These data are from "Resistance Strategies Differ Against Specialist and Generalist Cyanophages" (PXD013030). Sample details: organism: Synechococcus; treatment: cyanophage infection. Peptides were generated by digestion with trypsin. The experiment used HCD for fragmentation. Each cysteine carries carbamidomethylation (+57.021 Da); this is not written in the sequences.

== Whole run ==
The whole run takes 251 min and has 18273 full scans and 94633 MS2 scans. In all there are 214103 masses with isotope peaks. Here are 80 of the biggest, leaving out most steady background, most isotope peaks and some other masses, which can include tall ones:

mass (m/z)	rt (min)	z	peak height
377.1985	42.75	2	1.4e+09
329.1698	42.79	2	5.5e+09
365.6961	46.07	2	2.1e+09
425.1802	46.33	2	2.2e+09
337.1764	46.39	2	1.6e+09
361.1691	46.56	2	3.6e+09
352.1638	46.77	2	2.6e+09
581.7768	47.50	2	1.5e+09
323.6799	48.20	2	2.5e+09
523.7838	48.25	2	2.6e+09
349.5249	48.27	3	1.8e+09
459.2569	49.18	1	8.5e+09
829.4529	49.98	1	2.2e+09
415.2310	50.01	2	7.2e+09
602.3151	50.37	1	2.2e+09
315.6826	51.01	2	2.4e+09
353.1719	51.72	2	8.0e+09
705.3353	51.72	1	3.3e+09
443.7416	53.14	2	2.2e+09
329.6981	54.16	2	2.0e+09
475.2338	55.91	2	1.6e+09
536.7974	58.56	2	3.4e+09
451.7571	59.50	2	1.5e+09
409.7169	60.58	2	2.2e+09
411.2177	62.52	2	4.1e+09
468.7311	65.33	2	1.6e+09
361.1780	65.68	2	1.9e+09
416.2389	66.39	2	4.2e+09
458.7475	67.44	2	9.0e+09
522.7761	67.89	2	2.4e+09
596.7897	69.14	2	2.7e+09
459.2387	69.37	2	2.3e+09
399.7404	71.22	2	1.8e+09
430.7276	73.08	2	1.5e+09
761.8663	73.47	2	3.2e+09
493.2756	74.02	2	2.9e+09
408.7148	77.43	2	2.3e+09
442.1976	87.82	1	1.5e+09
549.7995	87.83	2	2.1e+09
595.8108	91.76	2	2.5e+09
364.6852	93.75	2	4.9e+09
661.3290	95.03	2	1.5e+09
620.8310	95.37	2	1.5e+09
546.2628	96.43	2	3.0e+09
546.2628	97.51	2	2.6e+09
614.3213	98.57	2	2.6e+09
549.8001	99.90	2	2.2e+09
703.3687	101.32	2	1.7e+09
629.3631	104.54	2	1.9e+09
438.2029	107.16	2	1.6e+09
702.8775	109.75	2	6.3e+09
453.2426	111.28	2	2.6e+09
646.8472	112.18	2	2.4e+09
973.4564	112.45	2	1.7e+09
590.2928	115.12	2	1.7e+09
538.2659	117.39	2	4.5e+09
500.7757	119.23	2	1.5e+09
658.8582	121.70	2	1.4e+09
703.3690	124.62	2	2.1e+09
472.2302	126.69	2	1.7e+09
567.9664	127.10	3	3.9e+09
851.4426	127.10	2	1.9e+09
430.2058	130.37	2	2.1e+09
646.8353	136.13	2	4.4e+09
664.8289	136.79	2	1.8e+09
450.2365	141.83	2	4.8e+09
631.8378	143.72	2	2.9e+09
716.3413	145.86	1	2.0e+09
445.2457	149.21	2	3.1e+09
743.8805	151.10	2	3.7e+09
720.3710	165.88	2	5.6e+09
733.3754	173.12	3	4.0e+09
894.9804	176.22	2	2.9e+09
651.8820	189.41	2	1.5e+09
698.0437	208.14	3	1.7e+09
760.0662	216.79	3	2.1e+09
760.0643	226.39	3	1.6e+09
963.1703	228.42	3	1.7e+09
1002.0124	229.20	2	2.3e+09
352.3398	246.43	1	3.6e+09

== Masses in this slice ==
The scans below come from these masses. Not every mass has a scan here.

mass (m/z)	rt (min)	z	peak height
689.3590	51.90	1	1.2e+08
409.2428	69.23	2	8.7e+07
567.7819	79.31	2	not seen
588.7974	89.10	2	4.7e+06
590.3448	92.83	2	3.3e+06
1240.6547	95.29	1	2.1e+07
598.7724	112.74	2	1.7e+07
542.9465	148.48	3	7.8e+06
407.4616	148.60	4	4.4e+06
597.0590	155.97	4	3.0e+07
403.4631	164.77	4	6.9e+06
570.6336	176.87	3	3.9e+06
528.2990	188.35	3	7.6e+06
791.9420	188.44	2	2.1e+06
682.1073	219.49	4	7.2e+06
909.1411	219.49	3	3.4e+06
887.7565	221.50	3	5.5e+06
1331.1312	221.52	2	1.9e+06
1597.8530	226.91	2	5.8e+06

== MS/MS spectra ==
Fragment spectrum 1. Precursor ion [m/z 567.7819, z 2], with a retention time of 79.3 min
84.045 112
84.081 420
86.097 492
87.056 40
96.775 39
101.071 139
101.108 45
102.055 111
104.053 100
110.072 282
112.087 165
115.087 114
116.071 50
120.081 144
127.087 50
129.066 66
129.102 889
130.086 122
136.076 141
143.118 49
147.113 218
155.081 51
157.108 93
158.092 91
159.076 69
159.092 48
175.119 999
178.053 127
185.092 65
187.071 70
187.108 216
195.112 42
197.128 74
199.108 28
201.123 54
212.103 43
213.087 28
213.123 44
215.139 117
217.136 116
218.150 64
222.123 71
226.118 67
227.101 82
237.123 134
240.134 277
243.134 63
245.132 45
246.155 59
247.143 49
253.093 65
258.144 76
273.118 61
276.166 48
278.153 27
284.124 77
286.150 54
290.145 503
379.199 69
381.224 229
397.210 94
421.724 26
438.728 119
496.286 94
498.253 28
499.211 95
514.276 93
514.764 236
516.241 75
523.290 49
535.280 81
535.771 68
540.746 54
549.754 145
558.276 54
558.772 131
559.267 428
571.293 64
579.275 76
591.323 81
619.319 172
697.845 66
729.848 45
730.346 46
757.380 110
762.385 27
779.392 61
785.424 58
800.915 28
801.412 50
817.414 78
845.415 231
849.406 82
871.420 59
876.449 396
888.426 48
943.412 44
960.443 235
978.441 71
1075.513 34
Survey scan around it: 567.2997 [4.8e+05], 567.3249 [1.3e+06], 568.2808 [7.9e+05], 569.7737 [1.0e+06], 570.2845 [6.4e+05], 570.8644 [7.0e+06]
Peak identities:
* 84.045 = imm. E-H2O
* 102.055 = imm. E
* 112.087 = imm. R-NH3
* 120.081 = imm. F
* 157.108 = y1-H2O+
* 158.092 = y1-NH3+
* 175.119 = y1+
* 273.118 = y2-NH3+
* 286.150 = b2+
* 290.145 = y2+
* 499.211 = y4-NH3+
* 516.241 = y4+
* 558.772 = precursor-H2O++
* 559.267 = precursor-NH3++
* 591.323 = a5+
* 619.319 = b5+
* 762.385 = y6+
* 817.414 = a7+
* 845.415 = b7+
* 849.406 = y7+
* 943.412 = b8-NH3+
* 960.443 = b8+
Best match: RESFVPEDR
Posterior probability: 99%
Close rivals: n/a

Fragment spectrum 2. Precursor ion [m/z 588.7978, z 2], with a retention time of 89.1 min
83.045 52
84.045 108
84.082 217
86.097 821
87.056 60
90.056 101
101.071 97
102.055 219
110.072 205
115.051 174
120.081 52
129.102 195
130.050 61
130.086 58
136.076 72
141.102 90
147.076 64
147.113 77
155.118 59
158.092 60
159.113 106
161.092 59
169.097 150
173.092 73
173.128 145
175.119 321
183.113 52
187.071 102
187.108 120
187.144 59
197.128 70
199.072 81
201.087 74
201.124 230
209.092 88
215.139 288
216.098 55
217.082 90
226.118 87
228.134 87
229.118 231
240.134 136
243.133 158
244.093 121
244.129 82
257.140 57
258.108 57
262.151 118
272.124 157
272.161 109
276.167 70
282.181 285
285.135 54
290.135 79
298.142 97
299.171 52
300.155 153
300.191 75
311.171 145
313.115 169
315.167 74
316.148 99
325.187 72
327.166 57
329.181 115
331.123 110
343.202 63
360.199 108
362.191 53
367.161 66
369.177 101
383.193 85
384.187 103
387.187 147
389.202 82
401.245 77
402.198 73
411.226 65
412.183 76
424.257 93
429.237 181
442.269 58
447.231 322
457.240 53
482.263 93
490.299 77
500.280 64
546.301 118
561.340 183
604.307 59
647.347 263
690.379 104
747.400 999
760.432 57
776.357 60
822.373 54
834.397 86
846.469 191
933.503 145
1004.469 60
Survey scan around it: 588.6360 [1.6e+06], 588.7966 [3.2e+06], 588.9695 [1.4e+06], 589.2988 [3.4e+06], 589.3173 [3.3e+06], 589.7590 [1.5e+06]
Peak identities:
* 84.045 = imm. E-H2O
* 86.097 = imm. L/I
* 87.056 = a2+
* 102.055 = imm. E
* 115.051 = b2+
* 158.092 = y1-NH3+
* 175.119 = y1+
* 216.098 = a3+
* 226.118 = int SVG-H2O
* 244.093 = b3+
* 244.129 = int SVG
* 258.108 = int GQ[Deamidated]A
* 276.167 = y2+
* 298.142 = int ESV-H2O
* 313.115 = b4-H2O+
* 316.148 = int ESV
* 331.123 = b4+
* 412.183 = b5-H2O+
* 490.299 = y4+
* 561.340 = y5+
* 690.379 = y6+
* 747.400 = y7+
* 846.469 = y8+
* 933.503 = y9+
Best match: GGESVGQ[Deamidated]ATLTR
Posterior probability: 99%
Close rivals: n/a

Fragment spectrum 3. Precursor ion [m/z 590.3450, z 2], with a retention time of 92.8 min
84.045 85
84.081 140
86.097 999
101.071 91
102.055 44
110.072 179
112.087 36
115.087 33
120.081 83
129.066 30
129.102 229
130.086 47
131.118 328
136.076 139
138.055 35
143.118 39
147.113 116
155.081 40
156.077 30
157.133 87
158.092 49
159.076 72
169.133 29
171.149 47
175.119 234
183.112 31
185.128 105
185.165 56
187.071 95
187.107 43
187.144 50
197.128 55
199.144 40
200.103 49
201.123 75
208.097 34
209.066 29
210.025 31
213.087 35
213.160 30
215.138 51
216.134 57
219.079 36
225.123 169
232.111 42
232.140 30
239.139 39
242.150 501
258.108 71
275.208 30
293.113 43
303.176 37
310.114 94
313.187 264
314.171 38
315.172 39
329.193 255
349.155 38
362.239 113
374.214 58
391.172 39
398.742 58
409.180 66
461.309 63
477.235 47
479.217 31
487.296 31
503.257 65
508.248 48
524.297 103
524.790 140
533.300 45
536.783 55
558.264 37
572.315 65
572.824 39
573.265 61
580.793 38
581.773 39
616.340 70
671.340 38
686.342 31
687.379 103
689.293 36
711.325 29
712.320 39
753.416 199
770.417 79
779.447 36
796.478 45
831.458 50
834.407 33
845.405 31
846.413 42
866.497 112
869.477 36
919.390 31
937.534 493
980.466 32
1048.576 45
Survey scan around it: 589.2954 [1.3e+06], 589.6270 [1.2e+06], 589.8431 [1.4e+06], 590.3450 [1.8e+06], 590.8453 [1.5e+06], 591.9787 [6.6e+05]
Peak identities:
* 84.045 = imm. E-H2O
* 84.081 = imm. K-NH3
* 86.097 = imm. L/I
* 101.071 = imm. Q
* 102.055 = imm. E
* 129.102 = y1-H2O+
* 130.086 = y1-NH3+
* 136.076 = imm. Y
* 147.113 = y1+
* 157.133 = int AI-CO
* 185.128 = int AI
* 187.107 = int VS
* 200.103 = int QA
* 216.134 = int SK
* 225.123 = b2-NH3+
* 242.150 = b2+
* 275.208 = y2+
* 293.113 = int YE
* 313.187 = b3+
* 362.239 = y3+
* 461.309 = y4+
* 477.235 = int AIYE
* 479.217 = int YEVS
* 524.297 = y9-H2O++
* 524.790 = y9-NH3++
* 533.300 = y9++
* 753.416 = y6+
* 866.497 = y7+
* 937.534 = y8+
* 1048.576 = y9-NH3+
Best match: LQAIYEVSKK as its M+1 isotope
Posterior probability: 99%
Close rivals: n/a

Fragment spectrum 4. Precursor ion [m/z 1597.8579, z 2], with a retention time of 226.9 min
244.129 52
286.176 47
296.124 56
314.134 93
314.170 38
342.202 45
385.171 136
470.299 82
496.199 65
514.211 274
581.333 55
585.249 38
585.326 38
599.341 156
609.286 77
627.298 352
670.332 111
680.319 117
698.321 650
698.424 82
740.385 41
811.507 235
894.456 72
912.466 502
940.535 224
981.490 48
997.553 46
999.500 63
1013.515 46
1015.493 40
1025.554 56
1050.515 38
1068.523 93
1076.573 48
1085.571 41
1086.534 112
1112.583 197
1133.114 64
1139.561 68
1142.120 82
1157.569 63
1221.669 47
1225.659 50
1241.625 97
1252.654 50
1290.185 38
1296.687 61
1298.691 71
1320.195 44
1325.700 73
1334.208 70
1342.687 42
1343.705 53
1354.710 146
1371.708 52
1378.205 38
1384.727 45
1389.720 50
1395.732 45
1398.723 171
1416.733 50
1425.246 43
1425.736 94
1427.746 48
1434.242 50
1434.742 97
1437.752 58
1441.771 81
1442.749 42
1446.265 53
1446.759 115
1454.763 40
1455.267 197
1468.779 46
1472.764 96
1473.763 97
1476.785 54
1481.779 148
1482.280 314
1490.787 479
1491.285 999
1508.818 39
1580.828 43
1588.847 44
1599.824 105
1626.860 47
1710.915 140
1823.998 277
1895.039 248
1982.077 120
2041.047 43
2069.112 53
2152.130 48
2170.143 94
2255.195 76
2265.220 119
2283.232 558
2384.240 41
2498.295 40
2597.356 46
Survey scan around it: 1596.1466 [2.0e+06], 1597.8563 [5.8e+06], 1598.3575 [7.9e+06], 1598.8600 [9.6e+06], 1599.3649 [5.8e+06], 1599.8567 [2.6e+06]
Peak identities: nothing assigned
Best match: unknown

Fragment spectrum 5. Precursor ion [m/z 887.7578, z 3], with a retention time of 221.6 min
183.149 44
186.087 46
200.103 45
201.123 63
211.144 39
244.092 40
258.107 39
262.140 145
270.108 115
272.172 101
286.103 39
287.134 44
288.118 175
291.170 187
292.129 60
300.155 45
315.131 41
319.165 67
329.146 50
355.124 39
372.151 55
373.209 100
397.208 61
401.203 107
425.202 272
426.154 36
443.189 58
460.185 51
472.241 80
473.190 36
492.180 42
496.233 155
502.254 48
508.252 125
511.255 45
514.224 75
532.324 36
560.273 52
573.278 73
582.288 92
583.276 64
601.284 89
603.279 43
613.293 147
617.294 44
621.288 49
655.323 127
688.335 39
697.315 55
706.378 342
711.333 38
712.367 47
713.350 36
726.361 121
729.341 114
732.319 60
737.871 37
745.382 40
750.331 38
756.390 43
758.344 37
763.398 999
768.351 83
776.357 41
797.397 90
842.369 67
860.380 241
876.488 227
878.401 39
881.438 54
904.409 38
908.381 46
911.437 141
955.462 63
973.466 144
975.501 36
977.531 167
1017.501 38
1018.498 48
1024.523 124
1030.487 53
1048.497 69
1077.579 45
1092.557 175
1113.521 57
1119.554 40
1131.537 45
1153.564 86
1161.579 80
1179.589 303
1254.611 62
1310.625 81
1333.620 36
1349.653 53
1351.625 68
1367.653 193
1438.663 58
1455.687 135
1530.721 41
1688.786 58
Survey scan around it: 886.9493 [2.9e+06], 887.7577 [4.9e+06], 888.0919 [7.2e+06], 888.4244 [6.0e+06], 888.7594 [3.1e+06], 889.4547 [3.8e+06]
Peak identities: nothing assigned
Best match: no confident match

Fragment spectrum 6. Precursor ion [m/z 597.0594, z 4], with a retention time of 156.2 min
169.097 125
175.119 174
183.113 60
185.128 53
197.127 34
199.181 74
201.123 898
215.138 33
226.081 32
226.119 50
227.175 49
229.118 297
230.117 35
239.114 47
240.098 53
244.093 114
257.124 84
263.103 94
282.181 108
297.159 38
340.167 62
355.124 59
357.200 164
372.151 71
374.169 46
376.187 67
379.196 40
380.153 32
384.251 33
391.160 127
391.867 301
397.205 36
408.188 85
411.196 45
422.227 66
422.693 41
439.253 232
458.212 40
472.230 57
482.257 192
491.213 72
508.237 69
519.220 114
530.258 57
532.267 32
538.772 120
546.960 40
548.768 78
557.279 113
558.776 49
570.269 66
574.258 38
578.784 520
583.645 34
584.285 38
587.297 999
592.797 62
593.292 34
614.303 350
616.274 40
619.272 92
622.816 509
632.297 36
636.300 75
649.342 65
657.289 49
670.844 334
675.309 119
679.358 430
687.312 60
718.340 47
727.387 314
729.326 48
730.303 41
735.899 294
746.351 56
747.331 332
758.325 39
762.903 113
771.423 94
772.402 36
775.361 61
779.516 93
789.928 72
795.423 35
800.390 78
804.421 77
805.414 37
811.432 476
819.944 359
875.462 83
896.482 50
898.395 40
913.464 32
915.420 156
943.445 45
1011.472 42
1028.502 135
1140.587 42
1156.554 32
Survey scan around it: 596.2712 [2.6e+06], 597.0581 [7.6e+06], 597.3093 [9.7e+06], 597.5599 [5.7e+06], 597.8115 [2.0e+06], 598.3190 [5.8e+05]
Peak identities:
* 175.119 = y1+
* 374.169 = y6++
* 458.212 = y8++
* 570.269 = y10-NH3++
* 578.784 = y10++
* 592.797 = precursor-NH3++++
* 614.303 = y11++
* 670.844 = y12++
* 679.358 = b12++
* 727.387 = b13-NH3++
* 729.326 = y6-H2O+
* 730.303 = y6-NH3+
* 735.899 = b13++
* 747.331 = y6+
* 811.432 = b15-NH3++
* 819.944 = b15++
* 898.395 = y8-NH3+
* 915.420 = y8+
* 1011.472 = y9-NH3+
* 1028.502 = y9+
* 1140.587 = y20-H2O++
* 1156.554 = y10+
Best match: SFFGRLPPE[Methyl]LAQLPAVDWGDR
Posterior probability: 25%
Close rivals: SFFGR[Methyl]LPPELAQLPAVDWGDR (15%)
Too few site-determining ions to place the modification firmly.

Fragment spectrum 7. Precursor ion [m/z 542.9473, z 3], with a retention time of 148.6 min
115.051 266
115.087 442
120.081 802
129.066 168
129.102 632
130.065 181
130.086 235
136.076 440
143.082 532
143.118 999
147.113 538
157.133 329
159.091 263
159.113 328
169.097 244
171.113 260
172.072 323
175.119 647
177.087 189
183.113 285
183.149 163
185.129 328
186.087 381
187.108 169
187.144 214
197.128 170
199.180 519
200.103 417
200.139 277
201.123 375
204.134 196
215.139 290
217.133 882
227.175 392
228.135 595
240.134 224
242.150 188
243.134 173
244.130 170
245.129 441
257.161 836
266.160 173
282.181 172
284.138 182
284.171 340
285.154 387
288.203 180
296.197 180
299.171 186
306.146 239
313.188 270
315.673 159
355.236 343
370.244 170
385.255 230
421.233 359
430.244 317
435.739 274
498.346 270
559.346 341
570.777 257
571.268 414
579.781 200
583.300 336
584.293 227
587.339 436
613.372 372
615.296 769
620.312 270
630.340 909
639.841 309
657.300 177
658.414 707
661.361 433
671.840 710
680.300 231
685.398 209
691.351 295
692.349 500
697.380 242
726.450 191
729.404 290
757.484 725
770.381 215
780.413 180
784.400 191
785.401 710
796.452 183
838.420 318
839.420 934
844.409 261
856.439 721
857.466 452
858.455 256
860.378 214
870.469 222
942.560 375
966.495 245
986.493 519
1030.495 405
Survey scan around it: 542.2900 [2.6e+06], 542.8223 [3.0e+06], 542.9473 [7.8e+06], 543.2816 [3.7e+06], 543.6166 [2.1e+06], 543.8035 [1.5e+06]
Peak identities:
* 115.051 = b2+
* 129.102 = y1-H2O+
* 130.086 = y1-NH3+
* 136.076 = imm. Y
* 147.113 = y1+
* 159.091 = imm. W
* 172.072 = b3+
* 228.135 = int GGI
* 257.161 = a4+
* 266.160 = y2-H2O+
* 284.138 = y4-NH3++
* 284.171 = y2+
* 285.154 = b4+
* 313.188 = int LAQ
* 355.236 = int GILA
* 421.233 = y3+
* 571.268 = y8-NH3++
* 579.781 = y8++
* 583.300 = y9-CH4SO++
* 584.293 = y4+
* 615.296 = y9++
* 639.841 = y10-CH4SO++
* 671.840 = y10++
* 697.380 = y5+
* 780.413 = y6-CH4SO+
* 785.401 = y13++
* 844.409 = y6+
* 966.495 = y7-CH4SO+
* 1030.495 = y7+
Best match: GGGILAQWM[Oxidation]LYHHK
Posterior probability: 50%
Close rivals: GGGIIAQWM[Oxidation]LYHHK (50%)
The I/L forms fit the peaks equally well.

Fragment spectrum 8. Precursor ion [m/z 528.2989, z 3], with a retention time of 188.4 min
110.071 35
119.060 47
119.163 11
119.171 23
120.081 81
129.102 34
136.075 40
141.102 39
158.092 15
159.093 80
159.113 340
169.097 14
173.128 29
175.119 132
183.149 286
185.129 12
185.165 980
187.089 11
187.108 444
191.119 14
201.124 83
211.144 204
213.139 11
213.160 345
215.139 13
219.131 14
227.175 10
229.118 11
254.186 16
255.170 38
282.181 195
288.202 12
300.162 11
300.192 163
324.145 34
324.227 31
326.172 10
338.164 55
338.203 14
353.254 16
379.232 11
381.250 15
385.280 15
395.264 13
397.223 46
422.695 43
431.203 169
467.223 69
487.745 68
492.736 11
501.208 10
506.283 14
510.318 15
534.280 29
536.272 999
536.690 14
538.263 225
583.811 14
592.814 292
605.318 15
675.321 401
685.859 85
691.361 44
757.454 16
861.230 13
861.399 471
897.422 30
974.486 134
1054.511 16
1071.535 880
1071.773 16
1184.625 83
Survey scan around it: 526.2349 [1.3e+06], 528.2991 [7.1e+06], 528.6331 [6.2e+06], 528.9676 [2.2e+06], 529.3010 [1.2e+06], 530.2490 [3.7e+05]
Peak identities:
* 110.071 = imm. H
* 136.075 = imm. Y
* 158.092 = y1-NH3+
* 159.093 = imm. W
* 159.113 = int SV-CO
* 169.097 = int SV-H2O
* 173.128 = int LS-CO
* 175.119 = y1+
* 183.149 = int LP-CO
* 185.165 = a2+
* 187.108 = int SV
* 201.124 = int LS
* 211.144 = int LP
* 213.160 = b2+
* 282.181 = b3-H2O+
* 300.192 = b3+
* 324.145 = int WH
* 324.227 = int LPI
* 338.164 = y5++
* 381.250 = b4-H2O+
* 397.223 = int PIW
* 422.695 = y6-NH3++
* 431.203 = y6++
* 467.223 = y3+
* 487.745 = y7++
* 501.208 = int HAYE
* 534.280 = int PIWH
* 536.272 = y8++
* 538.263 = y4+
* 583.811 = y9-H2O++
* 592.814 = y9++
* 605.318 = int PIWHA
* 675.321 = y5+
* 685.859 = y11++
* 861.399 = y6+
* 974.486 = y7+
* 1054.511 = y8-NH3+
* 1071.535 = y8+
* 1184.625 = y9+
Best match: VLSVLPIWHAYER
Posterior probability: 99%
Close rivals: n/a

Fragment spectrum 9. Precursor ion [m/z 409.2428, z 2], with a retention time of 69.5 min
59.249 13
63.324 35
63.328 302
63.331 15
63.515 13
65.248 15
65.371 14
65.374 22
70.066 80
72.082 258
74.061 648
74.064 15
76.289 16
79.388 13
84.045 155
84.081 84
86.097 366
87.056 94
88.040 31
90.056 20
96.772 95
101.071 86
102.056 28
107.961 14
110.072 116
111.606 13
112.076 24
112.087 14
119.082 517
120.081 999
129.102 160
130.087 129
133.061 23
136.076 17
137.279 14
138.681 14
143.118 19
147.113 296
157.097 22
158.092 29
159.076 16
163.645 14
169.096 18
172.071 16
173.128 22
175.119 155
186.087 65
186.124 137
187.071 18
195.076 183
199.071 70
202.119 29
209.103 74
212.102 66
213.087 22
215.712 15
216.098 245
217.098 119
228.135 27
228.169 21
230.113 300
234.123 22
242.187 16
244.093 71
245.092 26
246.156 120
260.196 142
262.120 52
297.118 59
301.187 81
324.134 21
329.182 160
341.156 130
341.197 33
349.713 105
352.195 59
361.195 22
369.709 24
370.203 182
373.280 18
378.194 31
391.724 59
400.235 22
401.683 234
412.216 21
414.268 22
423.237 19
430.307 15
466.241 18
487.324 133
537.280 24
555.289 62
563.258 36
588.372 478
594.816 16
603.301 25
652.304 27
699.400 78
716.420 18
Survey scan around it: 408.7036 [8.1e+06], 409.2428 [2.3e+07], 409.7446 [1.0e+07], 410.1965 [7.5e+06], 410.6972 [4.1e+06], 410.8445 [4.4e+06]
Peak identities:
* 74.061 = a1+
* 84.045 = imm. Q-NH3
* 84.081 = imm. K-NH3
* 86.097 = imm. L/I
* 101.071 = imm. Q
* 129.102 = y1-H2O+
* 130.087 = y1-NH3+
* 147.113 = y1+
* 202.119 = a2+
* 212.102 = b2-H2O+
* 213.087 = b2-NH3+
* 216.098 = int TGG
* 228.135 = int GGL
* 230.113 = b2+
* 242.187 = y2-H2O+
* 260.196 = y2+
* 329.182 = int TGGL
* 349.713 = y7-H2O++
* 373.280 = y3+
* 400.235 = precursor-H2O++
* 430.307 = y4+
* 487.324 = y5+
* 588.372 = y6+
* 699.400 = y7-NH3+
Best match: TQTGGLLK
Posterior probability: 65%
Close rivals: TQTGGILK (35%)
The I/L forms fit the peaks equally well.

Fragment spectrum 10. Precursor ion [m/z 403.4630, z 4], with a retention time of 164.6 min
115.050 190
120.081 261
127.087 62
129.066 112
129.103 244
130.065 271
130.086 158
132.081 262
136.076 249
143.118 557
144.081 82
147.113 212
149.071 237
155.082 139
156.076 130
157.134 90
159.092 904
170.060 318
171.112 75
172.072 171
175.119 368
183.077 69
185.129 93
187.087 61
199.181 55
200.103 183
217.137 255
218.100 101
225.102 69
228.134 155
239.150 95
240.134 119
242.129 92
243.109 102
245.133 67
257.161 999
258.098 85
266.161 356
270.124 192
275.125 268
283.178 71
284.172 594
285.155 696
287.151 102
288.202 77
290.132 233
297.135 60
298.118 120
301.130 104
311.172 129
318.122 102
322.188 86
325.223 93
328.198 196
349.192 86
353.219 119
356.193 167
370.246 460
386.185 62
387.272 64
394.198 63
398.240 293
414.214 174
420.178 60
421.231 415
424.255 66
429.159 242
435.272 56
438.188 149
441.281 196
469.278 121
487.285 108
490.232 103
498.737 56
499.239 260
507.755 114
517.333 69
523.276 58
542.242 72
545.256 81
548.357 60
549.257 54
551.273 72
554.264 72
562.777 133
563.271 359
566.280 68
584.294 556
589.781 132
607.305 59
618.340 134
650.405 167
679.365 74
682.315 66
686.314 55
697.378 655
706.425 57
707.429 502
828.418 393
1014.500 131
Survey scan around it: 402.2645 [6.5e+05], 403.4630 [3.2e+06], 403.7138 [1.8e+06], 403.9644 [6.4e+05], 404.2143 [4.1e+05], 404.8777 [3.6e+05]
Peak identities:
* 115.050 = b2+
* 129.103 = y1-H2O+
* 130.086 = y1-NH3+
* 136.076 = imm. Y
* 147.113 = y1+
* 159.092 = imm. W
* 172.072 = b3+
* 228.134 = int GGI
* 257.161 = a4+
* 266.161 = y2-H2O+
* 284.172 = y2+
* 285.155 = b4+
* 349.192 = y5++
* 370.246 = a5+
* 386.185 = int AQW
* 398.240 = b5+
* 414.214 = int LYH
* 421.231 = y3+
* 438.188 = int YHH
* 441.281 = a6+
* 469.278 = b6+
* 499.239 = y7-NH3++
* 507.755 = y7++
* 545.256 = int MLYH
* 551.273 = int LYHH
* 563.271 = y8-NH3++
* 566.280 = y4-H2O+
* 584.294 = y4+
* 607.305 = y9++
* 697.378 = y5+
* 828.418 = y6+
* 1014.500 = y7+
Best match: GGGILAQWMLYHHK
Posterior probability: 50%
Close rivals: GGGIIAQWMLYHHK (50%)
The I/L forms fit the peaks equally well.

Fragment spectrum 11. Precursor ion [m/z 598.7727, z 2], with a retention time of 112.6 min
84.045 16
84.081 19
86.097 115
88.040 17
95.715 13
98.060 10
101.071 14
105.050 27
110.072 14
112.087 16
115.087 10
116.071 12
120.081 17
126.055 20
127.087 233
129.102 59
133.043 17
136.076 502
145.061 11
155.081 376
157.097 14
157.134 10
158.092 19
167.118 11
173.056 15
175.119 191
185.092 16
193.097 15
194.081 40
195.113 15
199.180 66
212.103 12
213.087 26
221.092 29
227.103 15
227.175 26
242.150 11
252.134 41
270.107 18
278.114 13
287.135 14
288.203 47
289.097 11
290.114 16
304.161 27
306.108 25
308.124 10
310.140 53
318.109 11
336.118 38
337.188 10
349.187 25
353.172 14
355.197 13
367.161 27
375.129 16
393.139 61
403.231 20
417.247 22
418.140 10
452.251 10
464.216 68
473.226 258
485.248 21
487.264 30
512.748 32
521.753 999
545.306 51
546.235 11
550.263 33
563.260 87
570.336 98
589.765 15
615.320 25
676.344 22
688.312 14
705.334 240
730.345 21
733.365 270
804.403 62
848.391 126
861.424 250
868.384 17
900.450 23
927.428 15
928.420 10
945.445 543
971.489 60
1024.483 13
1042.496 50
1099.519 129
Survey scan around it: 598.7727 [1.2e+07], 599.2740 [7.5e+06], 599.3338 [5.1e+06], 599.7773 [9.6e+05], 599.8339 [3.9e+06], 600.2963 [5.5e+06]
Peak identities:
* 84.045 = imm. E-H2O
* 86.097 = imm. L/I
* 88.040 = a1+
* 101.071 = imm. Q
* 112.087 = imm. R-NH3
* 133.043 = imm. C(cam)
* 136.076 = imm. Y
* 145.061 = a2+
* 158.092 = y1-NH3+
* 173.056 = b2+
* 175.119 = y1+
* 278.114 = int GYG
* 288.203 = y2+
* 308.124 = a3+
* 318.109 = b3-H2O+
* 336.118 = b3+
* 353.172 = y5++
* 375.129 = b4-H2O+
* 393.139 = b4+
* 417.247 = y3+
* 418.140 = int CQE
* 512.748 = y8++
* 545.306 = y4+
* 589.765 = precursor-H2O++
* 688.312 = y5-NH3+
* 705.334 = y5+
* 804.403 = y6+
* 861.424 = y7+
* 1024.483 = y8+
Best match: DGYGVCQELR
Posterior probability: 99%
Close rivals: n/a

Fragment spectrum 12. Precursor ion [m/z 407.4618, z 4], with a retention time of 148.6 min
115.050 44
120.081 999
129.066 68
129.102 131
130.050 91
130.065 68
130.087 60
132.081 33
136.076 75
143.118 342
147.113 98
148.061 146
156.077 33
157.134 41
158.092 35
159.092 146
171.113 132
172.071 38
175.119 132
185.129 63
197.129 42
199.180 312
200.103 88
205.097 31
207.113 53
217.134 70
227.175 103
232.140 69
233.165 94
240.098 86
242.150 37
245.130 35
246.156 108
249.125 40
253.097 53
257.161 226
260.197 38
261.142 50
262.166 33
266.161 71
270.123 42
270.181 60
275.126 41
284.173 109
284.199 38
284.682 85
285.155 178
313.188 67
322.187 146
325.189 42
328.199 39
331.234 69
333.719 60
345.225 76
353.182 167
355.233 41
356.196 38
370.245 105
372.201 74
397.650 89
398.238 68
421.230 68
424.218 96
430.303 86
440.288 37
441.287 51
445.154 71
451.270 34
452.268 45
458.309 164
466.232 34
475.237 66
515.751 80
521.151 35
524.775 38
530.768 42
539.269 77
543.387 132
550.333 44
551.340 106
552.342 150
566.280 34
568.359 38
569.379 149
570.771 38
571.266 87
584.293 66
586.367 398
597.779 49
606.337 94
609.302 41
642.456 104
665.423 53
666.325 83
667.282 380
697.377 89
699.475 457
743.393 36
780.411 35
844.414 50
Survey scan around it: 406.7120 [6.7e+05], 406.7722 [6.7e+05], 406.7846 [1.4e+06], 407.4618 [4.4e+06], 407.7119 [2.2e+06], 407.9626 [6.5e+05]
Peak identities:
* 115.050 = b2+
* 129.102 = y1-H2O+
* 130.087 = y1-NH3+
* 136.076 = imm. Y
* 147.113 = y1+
* 159.092 = imm. W
* 172.071 = b3+
* 257.161 = a4+
* 266.161 = y2-H2O+
* 284.173 = y2+
* 285.155 = b4+
* 370.245 = a5+
* 398.238 = b5+
* 421.230 = y3+
* 451.270 = b6-H2O+
* 515.751 = y7++
* 566.280 = y4-H2O+
* 571.266 = y8-NH3++
* 584.293 = y4+
* 697.377 = y5+
* 780.411 = y6-CH4SO+
* 844.414 = y6+
Best match: GGGILAQWM[Oxidation]LYHHK
Posterior probability: 45%
Close rivals: GGGIIAQWM[Oxidation]LYHHK (45%)
The I/L forms fit the peaks equally well.

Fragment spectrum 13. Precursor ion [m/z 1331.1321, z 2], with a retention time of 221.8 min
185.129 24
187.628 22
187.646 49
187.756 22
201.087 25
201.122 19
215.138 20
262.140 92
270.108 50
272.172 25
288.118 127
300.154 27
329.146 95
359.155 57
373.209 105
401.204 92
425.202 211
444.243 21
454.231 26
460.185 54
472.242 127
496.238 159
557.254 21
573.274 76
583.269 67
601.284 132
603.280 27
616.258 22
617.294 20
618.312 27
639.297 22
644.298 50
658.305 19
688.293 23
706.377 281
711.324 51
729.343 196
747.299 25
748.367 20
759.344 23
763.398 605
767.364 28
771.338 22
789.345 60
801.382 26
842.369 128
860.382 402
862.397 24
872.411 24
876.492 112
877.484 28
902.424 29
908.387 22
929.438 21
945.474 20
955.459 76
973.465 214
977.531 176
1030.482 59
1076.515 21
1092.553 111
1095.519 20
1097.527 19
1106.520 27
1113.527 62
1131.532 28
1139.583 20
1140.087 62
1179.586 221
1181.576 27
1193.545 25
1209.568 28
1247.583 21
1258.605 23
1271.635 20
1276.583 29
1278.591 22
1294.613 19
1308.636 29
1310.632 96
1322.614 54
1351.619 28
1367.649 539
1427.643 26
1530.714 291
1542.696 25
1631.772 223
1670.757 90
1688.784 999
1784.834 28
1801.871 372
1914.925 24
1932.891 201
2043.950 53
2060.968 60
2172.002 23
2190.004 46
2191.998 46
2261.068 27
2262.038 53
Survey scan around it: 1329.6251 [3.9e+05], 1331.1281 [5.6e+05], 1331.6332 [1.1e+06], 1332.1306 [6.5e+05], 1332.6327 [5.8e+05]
Peak identities: nothing assigned
Best match: no peptide assigned

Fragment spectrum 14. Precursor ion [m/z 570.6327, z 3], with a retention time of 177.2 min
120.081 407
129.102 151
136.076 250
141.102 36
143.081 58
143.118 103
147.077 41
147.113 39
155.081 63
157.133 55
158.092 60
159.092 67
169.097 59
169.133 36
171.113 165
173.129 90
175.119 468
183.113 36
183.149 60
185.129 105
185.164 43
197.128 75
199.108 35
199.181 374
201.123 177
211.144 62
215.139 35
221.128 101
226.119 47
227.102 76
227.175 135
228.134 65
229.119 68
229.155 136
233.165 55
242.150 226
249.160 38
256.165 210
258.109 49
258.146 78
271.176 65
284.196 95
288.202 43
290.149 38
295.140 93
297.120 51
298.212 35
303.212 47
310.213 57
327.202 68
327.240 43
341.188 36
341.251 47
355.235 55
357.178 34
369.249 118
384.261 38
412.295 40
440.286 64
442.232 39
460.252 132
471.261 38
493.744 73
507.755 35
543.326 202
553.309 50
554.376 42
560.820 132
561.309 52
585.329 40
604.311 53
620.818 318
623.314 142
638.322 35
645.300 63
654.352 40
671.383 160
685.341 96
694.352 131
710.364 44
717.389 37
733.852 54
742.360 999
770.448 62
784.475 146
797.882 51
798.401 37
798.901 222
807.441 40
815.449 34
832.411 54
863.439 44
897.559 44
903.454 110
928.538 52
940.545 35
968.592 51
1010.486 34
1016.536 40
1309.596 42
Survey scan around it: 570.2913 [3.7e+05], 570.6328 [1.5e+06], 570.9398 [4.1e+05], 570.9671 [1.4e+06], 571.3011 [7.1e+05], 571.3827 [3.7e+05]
Peak identities:
* 136.076 = imm. Y
* 158.092 = y1-NH3+
* 175.119 = y1+
* 199.181 = a2+
* 227.175 = b2+
* 256.165 = int AAL
* 290.149 = y2+
* 327.202 = int AAAL
* 460.252 = y4+
* 623.314 = y5+
* 685.341 = y13++
* 694.352 = y6+
* 733.852 = y14-NH3++
* 742.360 = y14++
* 798.901 = y15++
* 807.441 = y7+
* 832.411 = b8+
* 903.454 = b9+
* 1016.536 = b10+
Best match: IINEPTAAALAYGLDR with a sodium ion in place of a proton (+21.982 Da); the site is not settled
Posterior probability: 90%
Close rivals: n/a

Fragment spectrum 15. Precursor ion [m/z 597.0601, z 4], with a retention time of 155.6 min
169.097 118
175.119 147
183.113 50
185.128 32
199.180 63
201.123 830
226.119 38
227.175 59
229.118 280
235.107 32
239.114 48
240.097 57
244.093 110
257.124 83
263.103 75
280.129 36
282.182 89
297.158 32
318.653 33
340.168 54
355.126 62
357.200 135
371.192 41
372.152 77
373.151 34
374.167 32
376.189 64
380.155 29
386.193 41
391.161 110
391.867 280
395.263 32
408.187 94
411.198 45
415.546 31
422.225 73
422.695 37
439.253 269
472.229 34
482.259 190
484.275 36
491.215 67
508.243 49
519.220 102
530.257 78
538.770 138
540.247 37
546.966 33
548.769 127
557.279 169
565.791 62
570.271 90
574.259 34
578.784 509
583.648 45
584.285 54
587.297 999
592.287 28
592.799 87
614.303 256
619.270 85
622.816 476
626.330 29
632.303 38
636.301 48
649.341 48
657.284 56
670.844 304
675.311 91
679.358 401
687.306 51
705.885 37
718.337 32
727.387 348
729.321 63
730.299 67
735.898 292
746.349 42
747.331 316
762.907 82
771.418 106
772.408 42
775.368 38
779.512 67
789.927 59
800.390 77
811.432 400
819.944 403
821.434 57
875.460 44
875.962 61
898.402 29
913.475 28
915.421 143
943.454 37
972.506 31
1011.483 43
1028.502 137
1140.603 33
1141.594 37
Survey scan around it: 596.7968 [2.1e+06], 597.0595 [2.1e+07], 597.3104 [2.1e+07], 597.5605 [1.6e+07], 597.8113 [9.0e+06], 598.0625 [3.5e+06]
Peak identities:
* 175.119 = y1+
* 235.107 = b2+
* 374.167 = y6++
* 570.271 = y10-NH3++
* 578.784 = y10++
* 592.799 = precursor-NH3++++
* 614.303 = y11++
* 670.844 = y12++
* 679.358 = b12++
* 727.387 = b13-NH3++
* 729.321 = y6-H2O+
* 735.898 = b13++
* 747.331 = y6+
* 811.432 = b15-NH3++
* 819.944 = b15++
* 898.402 = y8-NH3+
* 915.421 = y8+
* 1011.483 = y9-NH3+
* 1028.502 = y9+
* 1140.603 = b10-H2O+
* 1141.594 = b10-NH3+
Best match: SFFGR[Methyl]LPPELAQLPAVDWGDR
Posterior probability: 20%
Close rivals: SFFGRLPPE[Methyl]LAQLPAVDWGDR (15%)
Too few site-determining ions to place the modification firmly.

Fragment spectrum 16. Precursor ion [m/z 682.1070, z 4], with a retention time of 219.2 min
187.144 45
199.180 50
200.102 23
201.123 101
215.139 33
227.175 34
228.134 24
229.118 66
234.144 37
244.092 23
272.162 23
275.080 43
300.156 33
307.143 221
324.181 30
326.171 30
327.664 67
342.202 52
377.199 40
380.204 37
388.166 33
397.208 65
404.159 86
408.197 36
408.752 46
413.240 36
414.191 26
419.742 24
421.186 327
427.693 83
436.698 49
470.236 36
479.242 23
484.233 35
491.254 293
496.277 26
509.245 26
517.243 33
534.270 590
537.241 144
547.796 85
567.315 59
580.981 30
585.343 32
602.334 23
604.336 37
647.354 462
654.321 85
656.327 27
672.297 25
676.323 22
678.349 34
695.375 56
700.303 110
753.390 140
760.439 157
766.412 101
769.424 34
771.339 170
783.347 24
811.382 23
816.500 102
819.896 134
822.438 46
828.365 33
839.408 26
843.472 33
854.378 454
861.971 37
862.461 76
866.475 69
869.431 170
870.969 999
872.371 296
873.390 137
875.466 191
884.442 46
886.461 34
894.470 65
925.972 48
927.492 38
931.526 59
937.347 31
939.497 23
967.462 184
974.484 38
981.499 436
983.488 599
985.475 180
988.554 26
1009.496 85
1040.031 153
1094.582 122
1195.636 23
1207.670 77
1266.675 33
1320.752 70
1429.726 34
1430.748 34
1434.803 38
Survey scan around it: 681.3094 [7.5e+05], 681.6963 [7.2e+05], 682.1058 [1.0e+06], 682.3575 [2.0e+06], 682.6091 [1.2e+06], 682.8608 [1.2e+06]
Peak identities:
* 187.144 = int TI-CO
* 199.180 = int IL-CO
* 201.123 = int LD-CO
* 215.139 = int TI
* 227.175 = int IL
* 228.134 = int LN
* 229.118 = int LD
* 275.080 = int NC
* 307.143 = y2+
* 324.181 = y5++
* 342.202 = int LDI
* 380.204 = a4+
* 388.166 = int LNC
* 404.159 = y3-NH3+
* 408.197 = b4+
* 421.186 = y3+
* 427.693 = b8-H2O++
* 436.698 = b8++
* 484.233 = b9-H2O++
* 509.245 = a5+
* 517.243 = y4-NH3+
* 534.270 = y4+
* 537.241 = b5+
* 580.981 = y15+++
* 647.354 = y5+
* 654.321 = int PGVRED
* 700.303 = b6+
* 760.439 = y6+
* 771.339 = b7+
* 811.382 = b15-NH3++
* 819.896 = b15++
* 822.438 = y14++
* 854.378 = b8-H2O+
* 861.971 = y15-H2O++
* 862.461 = y15-NH3++
* 869.431 = b16++
* 870.969 = y15++
* 875.466 = y7+
* 925.972 = b17++
* 967.462 = b9-H2O+
* 974.484 = b18-H2O++
* 983.488 = b18++
* 985.475 = b9+
* 988.554 = y8+
* 1040.031 = b19++
Best match: GVNHEYATIPGVREDVLDILLNCK
Posterior probability: 99%
Close rivals: n/a

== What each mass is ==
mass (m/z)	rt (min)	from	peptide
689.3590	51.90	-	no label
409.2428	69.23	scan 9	TQTGGLLK (I or L uncertain)
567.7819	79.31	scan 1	RESFVPEDR
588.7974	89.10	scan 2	GGESVGQ[Deamidated]ATLTR
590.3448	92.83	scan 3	LQAIYEVSKK as its M+1 isotope
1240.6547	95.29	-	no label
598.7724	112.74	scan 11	DGYGVCQELR
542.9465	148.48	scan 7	GGGILAQWM[Oxidation]LYHHK (I or L uncertain)
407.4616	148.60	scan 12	GGGILAQWM[Oxidation]LYHHK (I or L uncertain)
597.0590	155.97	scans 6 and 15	SFFGRLPPE[Methyl]LAQLPAVDWGDR (only a guess)
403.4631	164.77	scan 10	GGGILAQWMLYHHK (I or L uncertain)
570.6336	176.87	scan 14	IINEPTAAALAYGLDR + a sodium ion in place of a proton (+21.982 Da) (site open)
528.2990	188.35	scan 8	VLSVLPIWHAYER
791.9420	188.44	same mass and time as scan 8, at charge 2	VLSVLPIWHAYER
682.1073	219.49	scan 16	GVNHEYATIPGVREDVLDILLNCK
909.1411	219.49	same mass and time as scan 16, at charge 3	GVNHEYATIPGVREDVLDILLNCK
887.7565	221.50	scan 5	no label
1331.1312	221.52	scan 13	no label
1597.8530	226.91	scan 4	no label